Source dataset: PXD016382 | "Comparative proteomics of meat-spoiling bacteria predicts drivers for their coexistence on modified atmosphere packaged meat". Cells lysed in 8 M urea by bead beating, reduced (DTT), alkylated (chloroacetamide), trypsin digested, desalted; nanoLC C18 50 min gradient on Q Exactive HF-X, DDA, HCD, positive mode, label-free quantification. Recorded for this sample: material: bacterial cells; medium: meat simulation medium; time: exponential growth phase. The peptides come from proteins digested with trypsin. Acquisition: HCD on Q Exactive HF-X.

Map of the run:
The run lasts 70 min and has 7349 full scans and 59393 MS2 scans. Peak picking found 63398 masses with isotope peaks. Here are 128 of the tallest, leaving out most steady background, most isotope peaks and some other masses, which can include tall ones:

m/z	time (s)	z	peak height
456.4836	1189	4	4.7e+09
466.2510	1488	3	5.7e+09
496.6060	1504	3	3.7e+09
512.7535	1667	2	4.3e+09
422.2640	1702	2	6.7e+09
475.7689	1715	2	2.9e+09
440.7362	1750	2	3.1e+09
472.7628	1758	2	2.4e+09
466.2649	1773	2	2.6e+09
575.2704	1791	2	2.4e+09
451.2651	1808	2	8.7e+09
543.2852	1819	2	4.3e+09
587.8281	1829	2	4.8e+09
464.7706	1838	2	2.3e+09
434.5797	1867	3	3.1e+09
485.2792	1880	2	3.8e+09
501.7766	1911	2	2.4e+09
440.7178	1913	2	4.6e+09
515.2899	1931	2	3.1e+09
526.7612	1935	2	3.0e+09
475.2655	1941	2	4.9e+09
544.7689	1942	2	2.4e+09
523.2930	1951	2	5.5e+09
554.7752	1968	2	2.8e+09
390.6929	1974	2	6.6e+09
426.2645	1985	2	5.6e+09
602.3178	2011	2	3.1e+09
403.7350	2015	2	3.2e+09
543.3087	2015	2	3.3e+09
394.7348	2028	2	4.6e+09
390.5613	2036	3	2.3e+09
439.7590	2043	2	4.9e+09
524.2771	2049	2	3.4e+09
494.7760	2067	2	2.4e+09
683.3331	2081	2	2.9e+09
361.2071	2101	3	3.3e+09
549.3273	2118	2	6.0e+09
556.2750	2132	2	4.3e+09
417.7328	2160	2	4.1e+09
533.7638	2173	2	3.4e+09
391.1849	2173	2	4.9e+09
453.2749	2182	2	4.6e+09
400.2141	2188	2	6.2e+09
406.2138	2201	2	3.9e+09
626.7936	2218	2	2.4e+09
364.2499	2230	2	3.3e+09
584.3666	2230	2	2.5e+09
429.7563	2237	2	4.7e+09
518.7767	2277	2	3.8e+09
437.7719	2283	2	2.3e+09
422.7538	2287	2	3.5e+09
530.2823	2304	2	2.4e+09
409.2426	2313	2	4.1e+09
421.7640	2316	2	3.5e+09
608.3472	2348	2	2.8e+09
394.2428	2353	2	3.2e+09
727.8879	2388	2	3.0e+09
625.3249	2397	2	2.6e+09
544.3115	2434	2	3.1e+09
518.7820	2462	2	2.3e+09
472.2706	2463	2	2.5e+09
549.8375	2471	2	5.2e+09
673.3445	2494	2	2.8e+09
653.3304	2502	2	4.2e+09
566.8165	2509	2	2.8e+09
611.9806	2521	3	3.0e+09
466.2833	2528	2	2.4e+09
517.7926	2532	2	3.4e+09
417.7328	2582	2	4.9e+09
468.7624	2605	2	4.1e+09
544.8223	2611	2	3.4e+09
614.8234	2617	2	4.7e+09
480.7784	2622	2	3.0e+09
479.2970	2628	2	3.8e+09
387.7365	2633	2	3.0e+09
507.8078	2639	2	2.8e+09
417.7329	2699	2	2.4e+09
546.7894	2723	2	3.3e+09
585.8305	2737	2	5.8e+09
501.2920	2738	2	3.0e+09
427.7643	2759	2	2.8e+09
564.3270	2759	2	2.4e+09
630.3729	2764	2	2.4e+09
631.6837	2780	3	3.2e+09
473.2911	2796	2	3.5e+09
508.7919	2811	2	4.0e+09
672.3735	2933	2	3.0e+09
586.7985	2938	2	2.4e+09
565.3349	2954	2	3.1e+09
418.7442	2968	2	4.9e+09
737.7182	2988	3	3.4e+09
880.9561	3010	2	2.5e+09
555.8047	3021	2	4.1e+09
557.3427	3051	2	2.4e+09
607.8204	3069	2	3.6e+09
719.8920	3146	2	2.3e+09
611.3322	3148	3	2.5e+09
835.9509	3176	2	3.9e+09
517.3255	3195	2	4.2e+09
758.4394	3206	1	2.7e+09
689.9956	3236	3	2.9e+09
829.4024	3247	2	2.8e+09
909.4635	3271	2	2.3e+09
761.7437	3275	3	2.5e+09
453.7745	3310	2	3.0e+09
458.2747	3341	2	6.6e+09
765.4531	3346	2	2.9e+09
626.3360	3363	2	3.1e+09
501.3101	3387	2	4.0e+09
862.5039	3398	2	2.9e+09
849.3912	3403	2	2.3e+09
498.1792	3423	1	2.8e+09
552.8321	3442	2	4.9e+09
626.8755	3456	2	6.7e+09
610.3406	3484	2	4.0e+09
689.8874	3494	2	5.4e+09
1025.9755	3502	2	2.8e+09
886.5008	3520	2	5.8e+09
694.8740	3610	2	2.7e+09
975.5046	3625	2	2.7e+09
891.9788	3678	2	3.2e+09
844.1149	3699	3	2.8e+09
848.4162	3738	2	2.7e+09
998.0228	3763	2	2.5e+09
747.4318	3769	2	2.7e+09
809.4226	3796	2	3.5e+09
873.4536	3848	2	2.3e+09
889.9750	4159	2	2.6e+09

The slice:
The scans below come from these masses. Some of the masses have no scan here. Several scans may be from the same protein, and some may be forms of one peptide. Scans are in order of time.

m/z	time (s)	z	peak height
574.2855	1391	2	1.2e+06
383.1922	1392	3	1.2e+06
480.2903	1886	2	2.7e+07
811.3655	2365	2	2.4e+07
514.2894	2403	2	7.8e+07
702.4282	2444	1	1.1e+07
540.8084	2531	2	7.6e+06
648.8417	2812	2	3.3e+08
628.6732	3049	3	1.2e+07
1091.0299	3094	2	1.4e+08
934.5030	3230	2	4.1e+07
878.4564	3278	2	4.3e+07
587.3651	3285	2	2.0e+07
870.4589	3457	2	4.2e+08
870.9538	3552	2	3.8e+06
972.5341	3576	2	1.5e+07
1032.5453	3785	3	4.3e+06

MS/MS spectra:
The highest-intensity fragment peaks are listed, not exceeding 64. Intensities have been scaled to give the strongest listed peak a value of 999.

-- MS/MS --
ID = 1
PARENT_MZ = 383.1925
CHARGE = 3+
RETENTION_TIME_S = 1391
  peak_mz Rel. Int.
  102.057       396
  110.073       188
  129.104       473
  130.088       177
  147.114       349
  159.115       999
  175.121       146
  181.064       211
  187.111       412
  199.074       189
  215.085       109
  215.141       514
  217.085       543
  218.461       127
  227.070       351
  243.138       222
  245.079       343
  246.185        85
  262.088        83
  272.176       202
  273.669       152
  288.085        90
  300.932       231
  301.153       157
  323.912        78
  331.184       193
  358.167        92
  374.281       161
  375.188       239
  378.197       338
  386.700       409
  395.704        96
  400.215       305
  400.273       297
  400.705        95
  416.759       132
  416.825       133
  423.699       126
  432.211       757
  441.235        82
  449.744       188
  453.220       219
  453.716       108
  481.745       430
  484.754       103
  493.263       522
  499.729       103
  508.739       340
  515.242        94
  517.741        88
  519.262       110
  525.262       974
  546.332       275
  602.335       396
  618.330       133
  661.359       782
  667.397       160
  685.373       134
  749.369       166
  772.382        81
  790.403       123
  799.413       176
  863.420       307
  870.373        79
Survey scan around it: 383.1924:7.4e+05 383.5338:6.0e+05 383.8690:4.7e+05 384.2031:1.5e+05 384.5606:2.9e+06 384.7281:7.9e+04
What it could be:
1. LEDEN[Deamidated]GDKVK: almost certain, 99%
Source protein: Thiol peroxidase (tpx, A0A9Q3XS75)
Ion assignments: 102.057 = immonium E | 129.104 = y1-H2O | 130.088 = y1-NH3 | 147.114 = y1 | 215.141 = a2 | 243.138 = b2 | 246.185 = y2 | 273.669 = y5 2+ | 288.085 = internal N[Deamidated]GD | 301.153 = internal GDK | 331.184 = y6 2+ | 358.167 = b3 | 374.281 = y3 | 386.700 = y7-H2O 2+ | 395.704 = y7 2+ | 453.220 = y8 2+ | 508.739 = y9-H2O 2+ | 517.741 = y9 2+ | 546.332 = y5 | 661.359 = y6 | 790.403 = y7

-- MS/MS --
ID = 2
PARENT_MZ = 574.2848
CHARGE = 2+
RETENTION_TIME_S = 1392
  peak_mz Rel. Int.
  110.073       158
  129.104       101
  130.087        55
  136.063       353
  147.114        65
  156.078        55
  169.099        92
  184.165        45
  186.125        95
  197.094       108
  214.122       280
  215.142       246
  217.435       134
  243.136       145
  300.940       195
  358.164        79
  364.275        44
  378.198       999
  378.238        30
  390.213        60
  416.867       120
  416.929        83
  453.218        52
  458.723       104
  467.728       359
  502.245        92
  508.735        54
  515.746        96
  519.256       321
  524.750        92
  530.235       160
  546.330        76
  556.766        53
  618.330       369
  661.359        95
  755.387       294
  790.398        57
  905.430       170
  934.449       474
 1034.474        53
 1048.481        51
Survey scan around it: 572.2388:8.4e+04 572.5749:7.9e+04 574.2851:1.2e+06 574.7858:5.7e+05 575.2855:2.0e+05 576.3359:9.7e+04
The same neutral mass as scan 1, in a different charge state and at about the same time. Recurring here: that scan's b2, b3, y1, y5, y6, y7 and y8 2+.
What it could be:
1. LEDEN[Deamidated]GDKVK: almost certain, 98%
Source protein: Thiol peroxidase (tpx, A0A9Q3XS75)
Ion assignments: 129.104 = y1-H2O | 130.087 = y1-NH3 | 147.114 = y1 | 215.142 = a2 | 243.136 = b2 | 358.164 = b3 | 453.218 = y8 2+ | 508.735 = y9-H2O 2+ | 546.330 = y5 | 661.359 = y6 | 790.398 = y7 | 905.430 = y8 | 1034.474 = y9

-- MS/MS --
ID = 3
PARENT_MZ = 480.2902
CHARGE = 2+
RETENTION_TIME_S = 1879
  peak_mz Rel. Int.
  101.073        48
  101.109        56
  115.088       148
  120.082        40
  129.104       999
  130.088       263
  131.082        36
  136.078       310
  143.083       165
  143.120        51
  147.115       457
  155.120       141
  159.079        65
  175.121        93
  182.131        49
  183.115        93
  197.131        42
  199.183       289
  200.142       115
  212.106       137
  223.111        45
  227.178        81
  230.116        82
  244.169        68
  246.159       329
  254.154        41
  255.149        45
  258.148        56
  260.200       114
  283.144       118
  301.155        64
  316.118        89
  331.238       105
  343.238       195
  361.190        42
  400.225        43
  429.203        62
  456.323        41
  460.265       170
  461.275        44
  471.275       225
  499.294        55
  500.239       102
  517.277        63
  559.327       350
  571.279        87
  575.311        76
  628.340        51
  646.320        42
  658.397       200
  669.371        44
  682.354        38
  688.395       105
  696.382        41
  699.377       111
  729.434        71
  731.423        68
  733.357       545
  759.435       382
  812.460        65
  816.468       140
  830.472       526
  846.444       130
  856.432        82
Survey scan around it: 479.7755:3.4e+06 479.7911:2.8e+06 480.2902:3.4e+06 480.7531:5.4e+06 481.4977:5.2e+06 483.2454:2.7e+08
What it could be:
1. KAAVEAEIK as its M+1 isotope: highly likely, 95%
Source protein: tRNA uridine 5-carboxymethylaminomethyl modification enzyme MnmG (mnmG, A0AAW8RDJ3, Carnobacterium divergens)
Ion assignments: 101.109 = a1 | 129.104 = y1-H2O | 130.088 = y1-NH3 | 147.115 = y1 | 182.131 = b2-H2O | 183.115 = b2-NH3 | 200.142 = b2 | 254.154 = b3-NH3 | 260.200 = y2 | 429.203 = internal VEAE | 471.275 = prec-NH3 2+ | 499.294 = b5 | 682.354 = b7-NH3 | 688.395 = y6 | 699.377 = b7 | 759.435 = y7 | 812.460 = b8 | 830.472 = y8

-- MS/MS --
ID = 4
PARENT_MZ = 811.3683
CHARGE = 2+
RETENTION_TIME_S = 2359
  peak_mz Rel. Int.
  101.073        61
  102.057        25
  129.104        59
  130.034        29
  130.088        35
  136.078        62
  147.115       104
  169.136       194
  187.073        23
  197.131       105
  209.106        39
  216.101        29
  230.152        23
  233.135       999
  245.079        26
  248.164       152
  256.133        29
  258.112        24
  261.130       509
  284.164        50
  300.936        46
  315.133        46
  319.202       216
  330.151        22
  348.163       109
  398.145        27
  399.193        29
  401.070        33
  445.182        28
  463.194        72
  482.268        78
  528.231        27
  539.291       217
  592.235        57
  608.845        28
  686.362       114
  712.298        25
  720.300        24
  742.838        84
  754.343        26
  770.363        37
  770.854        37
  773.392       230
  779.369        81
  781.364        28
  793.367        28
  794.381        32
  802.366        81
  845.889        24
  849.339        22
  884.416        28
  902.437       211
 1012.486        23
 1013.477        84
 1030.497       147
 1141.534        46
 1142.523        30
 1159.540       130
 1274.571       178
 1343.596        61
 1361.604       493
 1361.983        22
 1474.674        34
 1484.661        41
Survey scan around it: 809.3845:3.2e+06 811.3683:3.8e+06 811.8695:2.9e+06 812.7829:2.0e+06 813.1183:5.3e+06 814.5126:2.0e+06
What it could be:
1. M[Oxidation]LSDEQESFGYATK: almost certain, 99%
Source protein: Thiol peroxidase (tpx, A0A9Q3XS75)
Ion assignments: 101.073 = immonium Q | 102.057 = immonium E | 129.104 = y1-H2O | 130.088 = y1-NH3 | 136.078 = immonium Y | 147.115 = y1 | 197.131 = b2-CH4SO | 230.152 = y2-H2O | 233.135 = a2 | 245.079 = internal DE | 248.164 = y2 | 258.112 = internal EQ | 261.130 = b2 | 284.164 = b3-CH4SO | 319.202 = y3 | 330.151 = b3-H2O | 348.163 = b3 | 399.193 = b4-CH4SO | 445.182 = b4-H2O | 463.194 = b4 | 482.268 = y4 | 539.291 = y5 | 592.235 = b5 | 686.362 = y6 | 720.300 = b6 | 773.392 = y7 | 779.369 = prec-CH4SO 2+ | 802.366 = prec-H2O 2+ | 849.339 = b7 | 902.437 = y8 | 1012.486 = y9-H2O | 1013.477 = y9-NH3 | 1030.497 = y9 | 1141.534 = y10-H2O | 1142.523 = y10-NH3 | 1159.540 = y10 | 1274.571 = y11 | 1343.596 = y12-H2O | 1361.604 = y12

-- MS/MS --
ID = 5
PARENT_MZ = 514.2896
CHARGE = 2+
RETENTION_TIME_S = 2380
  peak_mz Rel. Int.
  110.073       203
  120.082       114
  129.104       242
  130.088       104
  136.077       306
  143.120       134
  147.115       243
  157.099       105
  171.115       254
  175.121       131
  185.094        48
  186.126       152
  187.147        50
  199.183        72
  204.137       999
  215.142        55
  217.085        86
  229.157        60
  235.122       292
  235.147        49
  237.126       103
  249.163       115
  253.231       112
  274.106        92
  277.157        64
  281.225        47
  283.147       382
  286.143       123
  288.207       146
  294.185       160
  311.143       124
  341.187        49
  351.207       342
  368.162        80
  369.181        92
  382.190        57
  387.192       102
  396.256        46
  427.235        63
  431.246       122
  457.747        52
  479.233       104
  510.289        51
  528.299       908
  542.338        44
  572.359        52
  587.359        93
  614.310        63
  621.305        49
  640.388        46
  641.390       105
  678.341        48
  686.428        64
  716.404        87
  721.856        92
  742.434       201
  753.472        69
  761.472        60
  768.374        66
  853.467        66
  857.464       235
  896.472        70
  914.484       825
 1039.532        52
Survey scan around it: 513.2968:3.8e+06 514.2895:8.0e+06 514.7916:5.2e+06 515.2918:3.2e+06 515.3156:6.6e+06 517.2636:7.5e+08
What it could be:
1. IGDTLPHFK: almost certain, 99%
Source protein: Thiol peroxidase (tpx, A0A9Q3XS75)
Ion assignments: 110.073 = immonium H | 120.082 = immonium F | 129.104 = y1-H2O | 130.088 = y1-NH3 | 143.120 = a2 | 147.115 = y1 | 171.115 = b2 | 187.147 = internal TL-CO | 215.142 = internal TL | 217.085 = internal DT | 235.122 = internal PH | 274.106 = internal GDT | 277.157 = y2-NH3 | 286.143 = b3 | 294.185 = y2 | 369.181 = b4-H2O | 382.190 = internal PHF | 387.192 = b4 | 431.246 = y3 | 457.747 = y8 2+ | 510.289 = y4-H2O | 528.299 = y4 | 641.390 = y5 | 742.434 = y6 | 857.464 = y7 | 896.472 = y8-H2O | 914.484 = y8

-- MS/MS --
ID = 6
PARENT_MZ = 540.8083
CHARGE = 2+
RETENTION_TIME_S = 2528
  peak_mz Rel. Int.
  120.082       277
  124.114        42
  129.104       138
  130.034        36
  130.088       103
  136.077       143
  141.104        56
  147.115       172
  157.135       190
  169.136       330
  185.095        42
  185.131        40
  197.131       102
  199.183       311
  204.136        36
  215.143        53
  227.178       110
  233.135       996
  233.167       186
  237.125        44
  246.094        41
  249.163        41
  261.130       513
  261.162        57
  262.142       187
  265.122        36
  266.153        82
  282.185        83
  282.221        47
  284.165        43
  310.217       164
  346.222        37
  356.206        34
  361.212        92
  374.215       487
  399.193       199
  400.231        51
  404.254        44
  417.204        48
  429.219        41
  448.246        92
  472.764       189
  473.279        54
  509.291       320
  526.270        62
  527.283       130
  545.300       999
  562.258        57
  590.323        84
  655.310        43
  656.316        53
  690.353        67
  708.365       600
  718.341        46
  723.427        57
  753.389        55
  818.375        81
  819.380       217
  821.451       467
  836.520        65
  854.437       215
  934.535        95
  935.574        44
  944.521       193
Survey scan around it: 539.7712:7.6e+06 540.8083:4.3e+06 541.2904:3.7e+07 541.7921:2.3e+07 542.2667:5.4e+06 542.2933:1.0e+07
What it could be:
1. LITYADSLGK: highly likely, 90%
Source protein: Sucrose phosphorylase (gtfA, A0A9Q3SZL5)
Ion assignments: 129.104 = y1-H2O | 130.088 = y1-NH3 | 136.077 = immonium Y | 147.115 = y1 | 199.183 = a2 | 204.136 = y2 | 227.178 = b2 | 310.217 = b3-H2O | 404.254 = y4 | 473.279 = b4-H2O | 590.323 = y6 | 753.389 = y7 | 854.437 = y8

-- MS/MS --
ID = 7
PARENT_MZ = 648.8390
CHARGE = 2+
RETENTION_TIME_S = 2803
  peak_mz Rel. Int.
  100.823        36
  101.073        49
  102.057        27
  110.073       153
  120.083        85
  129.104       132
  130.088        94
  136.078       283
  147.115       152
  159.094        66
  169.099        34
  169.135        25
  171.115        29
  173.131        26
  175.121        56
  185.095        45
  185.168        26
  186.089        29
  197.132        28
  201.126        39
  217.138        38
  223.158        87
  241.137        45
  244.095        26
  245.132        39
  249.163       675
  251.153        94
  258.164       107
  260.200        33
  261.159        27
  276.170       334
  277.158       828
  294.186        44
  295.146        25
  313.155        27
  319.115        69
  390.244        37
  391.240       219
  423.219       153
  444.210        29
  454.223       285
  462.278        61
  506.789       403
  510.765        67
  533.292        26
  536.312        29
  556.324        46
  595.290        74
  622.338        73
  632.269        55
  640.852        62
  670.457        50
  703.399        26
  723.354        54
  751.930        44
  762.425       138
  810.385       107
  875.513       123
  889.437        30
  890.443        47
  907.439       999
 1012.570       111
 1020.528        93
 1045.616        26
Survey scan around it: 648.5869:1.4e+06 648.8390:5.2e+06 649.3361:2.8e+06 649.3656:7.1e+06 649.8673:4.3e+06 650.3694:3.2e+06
What it could be:
1. LYIPSQGFDTR: almost certain, 99%
Source protein: Thiol peroxidase (tpx, A0A9Q3XS75)
Ion assignments: 101.073 = immonium Q | 120.083 = immonium F | 136.078 = immonium Y | 175.121 = y1 | 185.095 = internal PS | 186.089 = internal QG | 249.163 = a2 | 276.170 = y2 | 277.158 = b2 | 295.146 = internal PSQ-H2O | 313.155 = internal PSQ | 390.244 = b3 | 454.223 = y8 2+ | 510.765 = y9 2+ | 556.324 = b5-H2O | 595.290 = y5 | 723.354 = y6 | 810.385 = y7 | 907.439 = y8 | 1020.528 = y9
Likely co-fragmented peptide: WVHINSVAPFK, charge 2, m/z 649.37; its peaks: 147.115 = y1 | 294.186 = y2 | 391.240 = y3 | 423.219 = b3 | 462.278 = y4 | 762.425 = y7 | 875.513 = y8 | 1012.570 = y9

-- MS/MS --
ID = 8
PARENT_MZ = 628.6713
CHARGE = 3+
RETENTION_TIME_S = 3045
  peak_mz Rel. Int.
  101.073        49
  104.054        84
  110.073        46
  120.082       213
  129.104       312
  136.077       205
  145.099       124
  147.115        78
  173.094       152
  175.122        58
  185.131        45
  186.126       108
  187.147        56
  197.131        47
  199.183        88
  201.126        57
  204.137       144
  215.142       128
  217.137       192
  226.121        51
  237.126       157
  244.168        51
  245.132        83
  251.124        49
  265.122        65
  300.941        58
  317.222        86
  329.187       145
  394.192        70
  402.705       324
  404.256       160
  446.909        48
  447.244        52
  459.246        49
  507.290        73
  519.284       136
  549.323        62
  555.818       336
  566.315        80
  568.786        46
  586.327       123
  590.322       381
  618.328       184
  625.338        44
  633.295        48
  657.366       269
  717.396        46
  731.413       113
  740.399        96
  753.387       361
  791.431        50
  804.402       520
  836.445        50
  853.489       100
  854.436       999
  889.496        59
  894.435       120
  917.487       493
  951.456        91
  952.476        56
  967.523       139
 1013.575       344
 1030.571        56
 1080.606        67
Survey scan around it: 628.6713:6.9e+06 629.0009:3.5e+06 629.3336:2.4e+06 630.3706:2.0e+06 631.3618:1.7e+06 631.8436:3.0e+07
Relative to scan 6, the neutral mass is about 803.39 Da heavier. Shared peaks include scan 6's y1, y2, y4, y6, y7 and y8. Shifted by that mass: that scan's b2 to 1030.571 (b9 here).
What it could be:
1. KLTNEAM[Oxidation]LITYADSLGK: almost certain, 99%
Source protein: Sucrose phosphorylase (gtfA, A0A9Q3SZL5)
Ion assignments: 104.054 = immonium M | 129.104 = y1-H2O | 136.077 = immonium Y | 147.115 = y1 | 186.126 = y2-H2O | 187.147 = internal LT-CO | 197.131 = internal LT-H2O | 201.126 = internal SL | 204.137 = y2 | 215.142 = internal LT | 237.126 = internal TY-CO | 265.122 = internal TY | 317.222 = y3 | 329.187 = b6 2+ | 394.192 = b7-NH3 2+ | 402.705 = b7 2+ | 404.256 = y4 | 459.246 = b8 2+ | 519.284 = y5 | 566.315 = b10 2+ | 586.327 = b5 | 590.322 = y6 | 657.366 = b6 | 740.399 = b7-CH4SO | 753.387 = y7 | 804.402 = b7 | 853.489 = b8-CH4SO | 854.436 = y8 | 889.496 = a8 | 917.487 = b8 | 967.523 = y9 | 1030.571 = b9 | 1080.606 = y10

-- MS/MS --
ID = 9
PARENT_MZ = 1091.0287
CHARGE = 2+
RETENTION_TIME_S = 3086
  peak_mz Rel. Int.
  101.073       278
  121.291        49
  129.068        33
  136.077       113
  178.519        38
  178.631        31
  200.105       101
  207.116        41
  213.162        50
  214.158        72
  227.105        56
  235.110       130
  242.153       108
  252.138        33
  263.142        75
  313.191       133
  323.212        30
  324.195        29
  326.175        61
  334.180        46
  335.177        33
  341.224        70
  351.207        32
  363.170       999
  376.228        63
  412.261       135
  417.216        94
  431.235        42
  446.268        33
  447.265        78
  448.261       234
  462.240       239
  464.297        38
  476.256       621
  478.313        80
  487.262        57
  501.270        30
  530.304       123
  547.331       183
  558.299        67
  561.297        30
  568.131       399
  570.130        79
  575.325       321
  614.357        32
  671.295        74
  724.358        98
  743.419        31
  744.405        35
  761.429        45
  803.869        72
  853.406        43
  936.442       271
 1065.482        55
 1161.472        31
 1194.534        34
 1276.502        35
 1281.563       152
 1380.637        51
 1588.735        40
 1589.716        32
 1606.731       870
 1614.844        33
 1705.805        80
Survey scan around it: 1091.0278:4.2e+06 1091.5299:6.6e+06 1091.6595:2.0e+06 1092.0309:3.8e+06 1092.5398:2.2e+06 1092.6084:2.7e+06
What it could be:
1. YAQIVPEVSEEPDYDDALK: almost certain, 99%
Source protein: Thiol peroxidase (tpx, A0A9Q3XS75)
Ion assignments: 101.073 = immonium Q | 136.077 = immonium Y | 200.105 = internal AQ | 207.116 = a2 | 213.162 = internal IV | 214.158 = internal QI-CO | 227.105 = internal PE | 235.110 = b2 | 242.153 = internal QI | 313.191 = internal AQI | 326.175 = internal VPE | 335.177 = a3 | 341.224 = internal QIV | 363.170 = b3 | 412.261 = internal AQIV | 446.268 = y4 | 448.261 = a4 | 476.256 = b4 | 547.331 = a5 | 558.299 = b5-NH3 | 561.297 = y5 | 575.325 = b5 | 671.295 = internal PEVSEE | 724.358 = y6 | 803.869 = y14 2+ | 853.406 = y15 2+ | 936.442 = y8 | 1065.482 = y9 | 1194.534 = y10 | 1281.563 = y11 | 1380.637 = y12 | 1588.735 = y14-H2O | 1589.716 = y14-NH3 | 1606.731 = y14 | 1705.805 = y15

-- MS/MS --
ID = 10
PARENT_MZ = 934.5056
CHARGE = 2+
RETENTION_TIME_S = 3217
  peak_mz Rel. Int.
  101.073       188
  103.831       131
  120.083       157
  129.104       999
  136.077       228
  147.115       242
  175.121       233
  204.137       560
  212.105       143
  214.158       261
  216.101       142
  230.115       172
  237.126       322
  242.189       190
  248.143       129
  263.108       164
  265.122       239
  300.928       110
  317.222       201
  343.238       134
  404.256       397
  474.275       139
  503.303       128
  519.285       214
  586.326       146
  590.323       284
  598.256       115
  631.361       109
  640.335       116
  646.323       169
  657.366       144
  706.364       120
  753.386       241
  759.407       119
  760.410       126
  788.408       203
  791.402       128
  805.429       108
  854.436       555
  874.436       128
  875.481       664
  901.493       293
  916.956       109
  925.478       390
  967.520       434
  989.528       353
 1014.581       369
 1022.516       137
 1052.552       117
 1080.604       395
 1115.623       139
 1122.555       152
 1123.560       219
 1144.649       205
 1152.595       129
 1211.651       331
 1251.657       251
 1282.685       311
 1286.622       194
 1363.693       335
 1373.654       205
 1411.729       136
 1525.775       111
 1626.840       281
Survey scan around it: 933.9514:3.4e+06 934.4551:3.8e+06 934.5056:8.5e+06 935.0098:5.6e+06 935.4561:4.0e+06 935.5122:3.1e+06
Relative to scan 8, this peptide measures about 16.00 Da lighter. Recurring here: that scan's y3, y4, y5, y6, y7, y8, y9 and y10. Shifted by that mass: scan 8's b7 to 788.408, b8 to 901.493, b9 to 1014.581.
What it could be:
1. KLTNEAMLITYADSLGK: almost certain, 99%
Source protein: Sucrose phosphorylase (gtfA, A0A9Q3SZL5)
Ion assignments: 129.104 = y1-H2O | 136.077 = immonium Y | 147.115 = y1 | 204.137 = y2 | 216.101 = internal TN | 237.126 = internal TY-CO | 242.189 = b2 | 265.122 = internal TY | 317.222 = y3 | 343.238 = b3 | 404.256 = y4 | 519.285 = y5 | 586.326 = b5 | 590.323 = y6 | 640.335 = b6-NH3 | 657.366 = b6 | 706.364 = y13 2+ | 753.386 = y7 | 760.410 = a7 | 788.408 = b7 | 854.436 = y8 | 901.493 = b8 | 967.520 = y9 | 1014.581 = b9 | 1080.604 = y10 | 1115.623 = b10 | 1211.651 = y11 | 1282.685 = y12 | 1411.729 = y13 | 1525.775 = y14 | 1626.840 = y15

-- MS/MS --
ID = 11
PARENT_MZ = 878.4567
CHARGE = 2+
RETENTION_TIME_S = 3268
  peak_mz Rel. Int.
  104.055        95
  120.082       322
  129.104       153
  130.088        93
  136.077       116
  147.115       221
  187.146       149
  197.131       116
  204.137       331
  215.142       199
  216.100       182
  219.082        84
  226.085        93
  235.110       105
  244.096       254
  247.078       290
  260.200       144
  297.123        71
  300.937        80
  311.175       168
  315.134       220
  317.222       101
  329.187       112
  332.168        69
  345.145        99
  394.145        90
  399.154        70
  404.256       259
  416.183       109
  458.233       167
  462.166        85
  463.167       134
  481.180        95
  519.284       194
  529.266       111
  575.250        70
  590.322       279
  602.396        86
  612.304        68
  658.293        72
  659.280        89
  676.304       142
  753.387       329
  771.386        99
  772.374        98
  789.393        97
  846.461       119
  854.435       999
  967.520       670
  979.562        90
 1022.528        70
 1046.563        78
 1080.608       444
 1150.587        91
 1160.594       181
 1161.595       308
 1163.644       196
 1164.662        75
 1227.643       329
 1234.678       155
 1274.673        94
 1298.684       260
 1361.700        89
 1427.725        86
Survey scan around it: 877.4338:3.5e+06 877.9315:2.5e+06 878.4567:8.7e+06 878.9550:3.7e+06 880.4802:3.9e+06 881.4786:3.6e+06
Compared with scan 8, the neutral mass is about 128.09 Da lighter. Shared peaks include scan 8's y3, y4, y5, y6, y7, y8, y9 and y10. Moved by the same mass: scan 8's b5 to 458.233 (b4 here), b6 to 529.266 (b5 here), b7 to 676.304 (b6 here), b8 to 789.393 (b7 here).
What it could be:
1. LTNEAM[Oxidation]LITYADSLGK: almost certain, 99%
Source protein: Sucrose phosphorylase (gtfA, A0A9Q3SZL5)
Ion assignments: 104.055 = immonium M | 129.104 = y1-H2O | 130.088 = y1-NH3 | 136.077 = immonium Y | 147.115 = y1 | 187.146 = a2 | 197.131 = b2-H2O | 204.137 = y2 | 215.142 = b2 | 216.100 = internal TN | 219.082 = internal AM[Oxidation] | 226.085 = internal NE-H2O | 235.110 = internal YA | 244.096 = internal NE | 297.123 = internal NEA-H2O | 311.175 = b3-H2O | 315.134 = internal NEA | 317.222 = y3 | 329.187 = b3 | 332.168 = internal AM[Oxidation]L | 345.145 = internal TNE | 404.256 = y4 | 416.183 = internal TNEA | 458.233 = b4 | 519.284 = y5 | 529.266 = b5 | 590.322 = y6 | 612.304 = b6-CH4SO | 658.293 = b6-H2O | 659.280 = b6-NH3 | 676.304 = b6 | 753.387 = y7 | 771.386 = y14 2+ | 789.393 = b7 | 846.461 = prec-CH4SO 2+ | 854.435 = y8 | 967.520 = y9 | 1080.608 = y10 | 1163.644 = y11-CH4SO | 1227.643 = y11 | 1234.678 = y12-CH4SO | 1298.684 = y12 | 1427.725 = y13

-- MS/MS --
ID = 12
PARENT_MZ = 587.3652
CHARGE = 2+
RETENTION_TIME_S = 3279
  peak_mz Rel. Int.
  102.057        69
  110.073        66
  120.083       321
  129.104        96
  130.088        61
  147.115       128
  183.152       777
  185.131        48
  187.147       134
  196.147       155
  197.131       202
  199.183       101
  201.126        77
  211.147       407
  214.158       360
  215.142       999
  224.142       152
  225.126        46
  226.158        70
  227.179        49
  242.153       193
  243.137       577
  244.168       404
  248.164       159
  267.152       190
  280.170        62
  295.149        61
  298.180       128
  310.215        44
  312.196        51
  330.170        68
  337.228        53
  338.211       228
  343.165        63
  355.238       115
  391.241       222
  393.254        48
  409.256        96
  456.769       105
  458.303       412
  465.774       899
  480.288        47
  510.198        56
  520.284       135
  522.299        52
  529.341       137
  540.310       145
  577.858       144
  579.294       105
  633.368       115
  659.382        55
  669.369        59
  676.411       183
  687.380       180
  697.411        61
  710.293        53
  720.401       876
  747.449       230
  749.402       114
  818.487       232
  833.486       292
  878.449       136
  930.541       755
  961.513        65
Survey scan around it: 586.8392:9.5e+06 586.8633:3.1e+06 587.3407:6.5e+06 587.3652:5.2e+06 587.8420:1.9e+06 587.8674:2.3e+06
What it could be: no confident match

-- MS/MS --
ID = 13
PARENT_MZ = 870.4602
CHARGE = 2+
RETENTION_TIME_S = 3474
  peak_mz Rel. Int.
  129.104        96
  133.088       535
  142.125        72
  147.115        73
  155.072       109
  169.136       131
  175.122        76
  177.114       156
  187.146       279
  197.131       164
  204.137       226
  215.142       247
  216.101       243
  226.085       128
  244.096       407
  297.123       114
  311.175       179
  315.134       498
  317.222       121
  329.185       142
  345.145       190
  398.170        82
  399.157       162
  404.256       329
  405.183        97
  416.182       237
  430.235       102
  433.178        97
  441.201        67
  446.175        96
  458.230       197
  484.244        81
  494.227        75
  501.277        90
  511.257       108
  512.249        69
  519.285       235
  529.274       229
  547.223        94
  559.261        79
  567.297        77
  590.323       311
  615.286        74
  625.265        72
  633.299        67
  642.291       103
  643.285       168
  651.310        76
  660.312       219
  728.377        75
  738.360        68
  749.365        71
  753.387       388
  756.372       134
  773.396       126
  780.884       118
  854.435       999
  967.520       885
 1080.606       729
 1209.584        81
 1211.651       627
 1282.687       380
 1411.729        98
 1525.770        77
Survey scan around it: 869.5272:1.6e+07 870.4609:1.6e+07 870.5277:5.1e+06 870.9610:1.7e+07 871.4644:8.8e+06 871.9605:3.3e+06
Relative to scan 11, the neutral mass is about 15.99 Da lighter. Shared peaks include that scan's y3, y4, y5, y6, y7, y8, y9 and y10. Shifted by that mass: that scan's b6 to 660.312, b7 to 773.396, y11 to 1211.651, y12 to 1282.687, y13 to 1411.729.
What it could be:
1. LTNEAMLITYADSLGK: almost certain, 99%
Source protein: Sucrose phosphorylase (gtfA, A0A9Q3SZL5)
Ion assignments: 129.104 = y1-H2O | 147.115 = y1 | 187.146 = a2 | 197.131 = b2-H2O | 204.137 = y2 | 215.142 = b2 | 216.101 = internal TN | 226.085 = internal NE-H2O | 244.096 = internal NE | 297.123 = internal NEA-H2O | 311.175 = b3-H2O | 315.134 = internal NEA | 317.222 = y3 | 329.185 = b3 | 345.145 = internal TNE | 404.256 = y4 | 416.182 = internal TNEA | 430.235 = a4 | 441.201 = b4-NH3 | 446.175 = internal NEAM | 458.230 = b4 | 501.277 = y5-H2O | 511.257 = b5-H2O | 519.285 = y5 | 529.274 = b5 | 590.323 = y6 | 643.285 = b6-NH3 | 660.312 = b6 | 753.387 = y7 | 756.372 = b7-NH3 | 773.396 = b7 | 854.435 = y8 | 967.520 = y9 | 1080.606 = y10 | 1211.651 = y11 | 1282.687 = y12 | 1411.729 = y13 | 1525.770 = y14

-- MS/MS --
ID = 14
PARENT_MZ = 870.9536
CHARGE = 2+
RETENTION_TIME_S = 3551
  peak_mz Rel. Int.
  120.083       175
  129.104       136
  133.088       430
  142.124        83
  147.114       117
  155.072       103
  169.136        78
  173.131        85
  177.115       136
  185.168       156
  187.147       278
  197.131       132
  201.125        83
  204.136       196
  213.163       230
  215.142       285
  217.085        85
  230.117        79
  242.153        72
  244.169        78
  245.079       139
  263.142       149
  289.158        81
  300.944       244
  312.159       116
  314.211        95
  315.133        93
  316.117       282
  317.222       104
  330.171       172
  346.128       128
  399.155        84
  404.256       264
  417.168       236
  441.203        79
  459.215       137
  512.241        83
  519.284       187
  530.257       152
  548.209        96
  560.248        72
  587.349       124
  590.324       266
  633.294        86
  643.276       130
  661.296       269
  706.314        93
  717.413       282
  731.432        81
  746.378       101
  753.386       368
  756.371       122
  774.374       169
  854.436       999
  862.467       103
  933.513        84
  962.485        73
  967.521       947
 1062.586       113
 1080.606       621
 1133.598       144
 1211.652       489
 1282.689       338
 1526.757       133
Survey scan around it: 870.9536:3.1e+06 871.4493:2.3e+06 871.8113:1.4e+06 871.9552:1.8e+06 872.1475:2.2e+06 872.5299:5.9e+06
Relative to scan 13, this peptide measures about 0.99 Da heavier. The peaks in common include scan 13's y5, y6, y7, y8, y9, y10, y11 and y12. Shifted by that mass: that scan's b3 to 330.171, b4 to 459.215, b5 to 530.257, b6 to 661.296, b7 to 774.374.
What it could be:
1. LTN[Deamidated]EAMLITYADSLGK: almost certain, 99%
Source protein: Sucrose phosphorylase (gtfA, A0A9Q3SZL5)
Ion assignments: 129.104 = y1-H2O | 147.114 = y1 | 173.131 = internal SL-CO | 187.147 = a2 | 197.131 = b2-H2O | 201.125 = internal SL | 204.136 = y2 | 215.142 = b2 | 217.085 = internal TN[Deamidated] | 245.079 = internal N[Deamidated]E | 312.159 = b3-H2O | 316.117 = internal N[Deamidated]EA | 317.222 = y3 | 330.171 = b3 | 346.128 = internal TN[Deamidated]E | 404.256 = y4 | 417.168 = internal TN[Deamidated]EA | 441.203 = b4-H2O | 459.215 = b4 | 512.241 = b5-H2O | 519.284 = y5 | 530.257 = b5 | 590.324 = y6 | 633.294 = a6 | 661.296 = b6 | 753.386 = y7 | 756.371 = b7-H2O | 774.374 = b7 | 854.436 = y8 | 967.521 = y9 | 1062.586 = y10-H2O | 1080.606 = y10 | 1211.652 = y11 | 1282.689 = y12 | 1526.757 = y14

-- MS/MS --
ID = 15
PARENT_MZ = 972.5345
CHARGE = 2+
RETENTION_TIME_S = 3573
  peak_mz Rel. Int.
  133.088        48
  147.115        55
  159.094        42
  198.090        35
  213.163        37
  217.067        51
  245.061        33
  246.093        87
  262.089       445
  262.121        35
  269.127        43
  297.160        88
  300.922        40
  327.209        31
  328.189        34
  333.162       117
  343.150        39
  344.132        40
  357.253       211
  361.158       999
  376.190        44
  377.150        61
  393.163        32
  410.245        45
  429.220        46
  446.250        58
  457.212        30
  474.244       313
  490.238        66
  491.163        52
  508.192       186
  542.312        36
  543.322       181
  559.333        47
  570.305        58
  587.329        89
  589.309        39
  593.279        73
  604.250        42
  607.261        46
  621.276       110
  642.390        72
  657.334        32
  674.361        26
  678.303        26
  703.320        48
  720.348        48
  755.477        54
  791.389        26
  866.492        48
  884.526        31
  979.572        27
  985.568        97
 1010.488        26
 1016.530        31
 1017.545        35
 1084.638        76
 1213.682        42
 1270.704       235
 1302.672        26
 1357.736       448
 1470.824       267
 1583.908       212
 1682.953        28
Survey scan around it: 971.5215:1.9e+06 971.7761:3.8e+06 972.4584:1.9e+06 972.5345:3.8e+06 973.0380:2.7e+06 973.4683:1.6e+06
What it could be:
1. M[Oxidation]NVLLSGEVTELVGEPLK: almost certain, 99%
Source protein: Thiol peroxidase (tpx, A0A9Q3XS75)
Ion assignments: 147.115 = y1 | 198.090 = b2-CH4SO | 213.163 = internal VL | 245.061 = b2-NH3 | 262.089 = b2 | 297.160 = b3-CH4SO | 327.209 = internal NVL | 333.162 = a3 | 343.150 = b3-H2O | 344.132 = b3-NH3 | 357.253 = y3 | 361.158 = b3 | 410.245 = b4-CH4SO | 446.250 = a4 | 457.212 = b4-NH3 | 474.244 = b4 | 543.322 = y5 | 559.333 = a5 | 570.305 = b5-NH3 | 587.329 = b5 | 642.390 = y6 | 657.334 = b6-NH3 | 674.361 = b6 | 755.477 = y7 | 884.526 = y8 | 985.568 = y9 | 1084.638 = y10 | 1213.682 = y11 | 1270.704 = y12 | 1302.672 = b12 | 1357.736 = y13 | 1470.824 = y14 | 1583.908 = y15

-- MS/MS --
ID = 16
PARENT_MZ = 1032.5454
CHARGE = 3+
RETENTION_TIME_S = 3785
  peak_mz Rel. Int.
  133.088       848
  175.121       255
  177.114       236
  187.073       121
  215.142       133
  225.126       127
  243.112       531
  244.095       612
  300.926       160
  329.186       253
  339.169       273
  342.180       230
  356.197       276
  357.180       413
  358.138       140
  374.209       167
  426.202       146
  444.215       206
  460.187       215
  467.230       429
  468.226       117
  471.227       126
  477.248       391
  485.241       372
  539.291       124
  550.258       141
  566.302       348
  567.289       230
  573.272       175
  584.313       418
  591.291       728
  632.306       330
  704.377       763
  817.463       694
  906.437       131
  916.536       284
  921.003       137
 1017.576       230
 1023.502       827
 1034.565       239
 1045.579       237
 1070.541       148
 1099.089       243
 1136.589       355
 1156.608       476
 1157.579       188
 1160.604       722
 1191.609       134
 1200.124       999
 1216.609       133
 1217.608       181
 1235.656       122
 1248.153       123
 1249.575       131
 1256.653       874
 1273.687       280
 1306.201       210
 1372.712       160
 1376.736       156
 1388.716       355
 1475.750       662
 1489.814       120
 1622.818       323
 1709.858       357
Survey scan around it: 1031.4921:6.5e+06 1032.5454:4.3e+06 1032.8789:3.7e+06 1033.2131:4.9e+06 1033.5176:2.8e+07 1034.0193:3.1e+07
What it could be:
1. ELNQVLSN[Deamidated]ELNGVVGGVHVLPFFPSTGDR: highly likely, 95%
Source protein: Sucrose phosphorylase (gtfA, A0A9Q3SZL5)
Ion assignments: 175.121 = y1 | 215.142 = a2 | 225.126 = b2-H2O | 243.112 = internal NQ | 329.186 = a3 | 339.169 = b3-H2O | 342.180 = internal NQV | 356.197 = internal LNQ | 357.180 = b3 | 467.230 = b4-H2O | 485.241 = b4 | 566.302 = b5-H2O | 567.289 = b5-NH3 | 584.313 = b5 | 632.306 = y6 | 921.003 = y18 2+ | 1023.502 = y9 | 1034.565 = y20 2+ | 1099.089 = y21 2+ | 1136.589 = y10 | 1156.608 = y22 2+ | 1191.609 = y23-NH3 2+ | 1200.124 = y23 2+ | 1235.656 = y11 | 1248.153 = y24-NH3 2+ | 1256.653 = y24 2+ | 1306.201 = y25 2+ | 1372.712 = y12

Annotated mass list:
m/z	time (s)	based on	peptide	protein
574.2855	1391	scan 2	LEDEN[Deamidated]GDKVK	tpx
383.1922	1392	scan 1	LEDEN[Deamidated]GDKVK	tpx
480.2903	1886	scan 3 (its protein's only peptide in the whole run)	KAAVEAEIK as its M+1 isotope	mnmG (rests on one peptide)
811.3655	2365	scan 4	M[Oxidation]LSDEQESFGYATK	tpx
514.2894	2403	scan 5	IGDTLPHFK	tpx
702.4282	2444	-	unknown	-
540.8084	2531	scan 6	LITYADSLGK	gtfA
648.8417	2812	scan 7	LYIPSQGFDTR	tpx
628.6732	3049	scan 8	KLTNEAM[Oxidation]LITYADSLGK	gtfA
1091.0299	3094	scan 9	YAQIVPEVSEEPDYDDALK	tpx
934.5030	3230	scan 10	KLTNEAMLITYADSLGK	gtfA
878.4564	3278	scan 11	LTNEAM[Oxidation]LITYADSLGK	gtfA
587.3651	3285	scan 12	unknown	-
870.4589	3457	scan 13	LTNEAMLITYADSLGK	gtfA
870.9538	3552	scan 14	LTN[Deamidated]EAMLITYADSLGK	gtfA
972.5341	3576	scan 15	M[Oxidation]NVLLSGEVTELVGEPLK	tpx
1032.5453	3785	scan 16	ELNQVLSN[Deamidated]ELNGVVGGVHVLPFFPSTGDR	gtfA

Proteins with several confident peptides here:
- Scans 1, 2, 4, 5, 7, 9 and 15: 6 peptides of Thiol peroxidase (tpx, A0A9Q3XS75). These scans cover residues 1-37, 103-127 and 140-158 of its 165 residues.
- Scans 6, 8, 10, 11, 13, 14 and 16: 4 peptides of Sucrose phosphorylase (gtfA, A0A9Q3SZL5). These scans cover residues 3-19 and 23-51 of its 483 residues.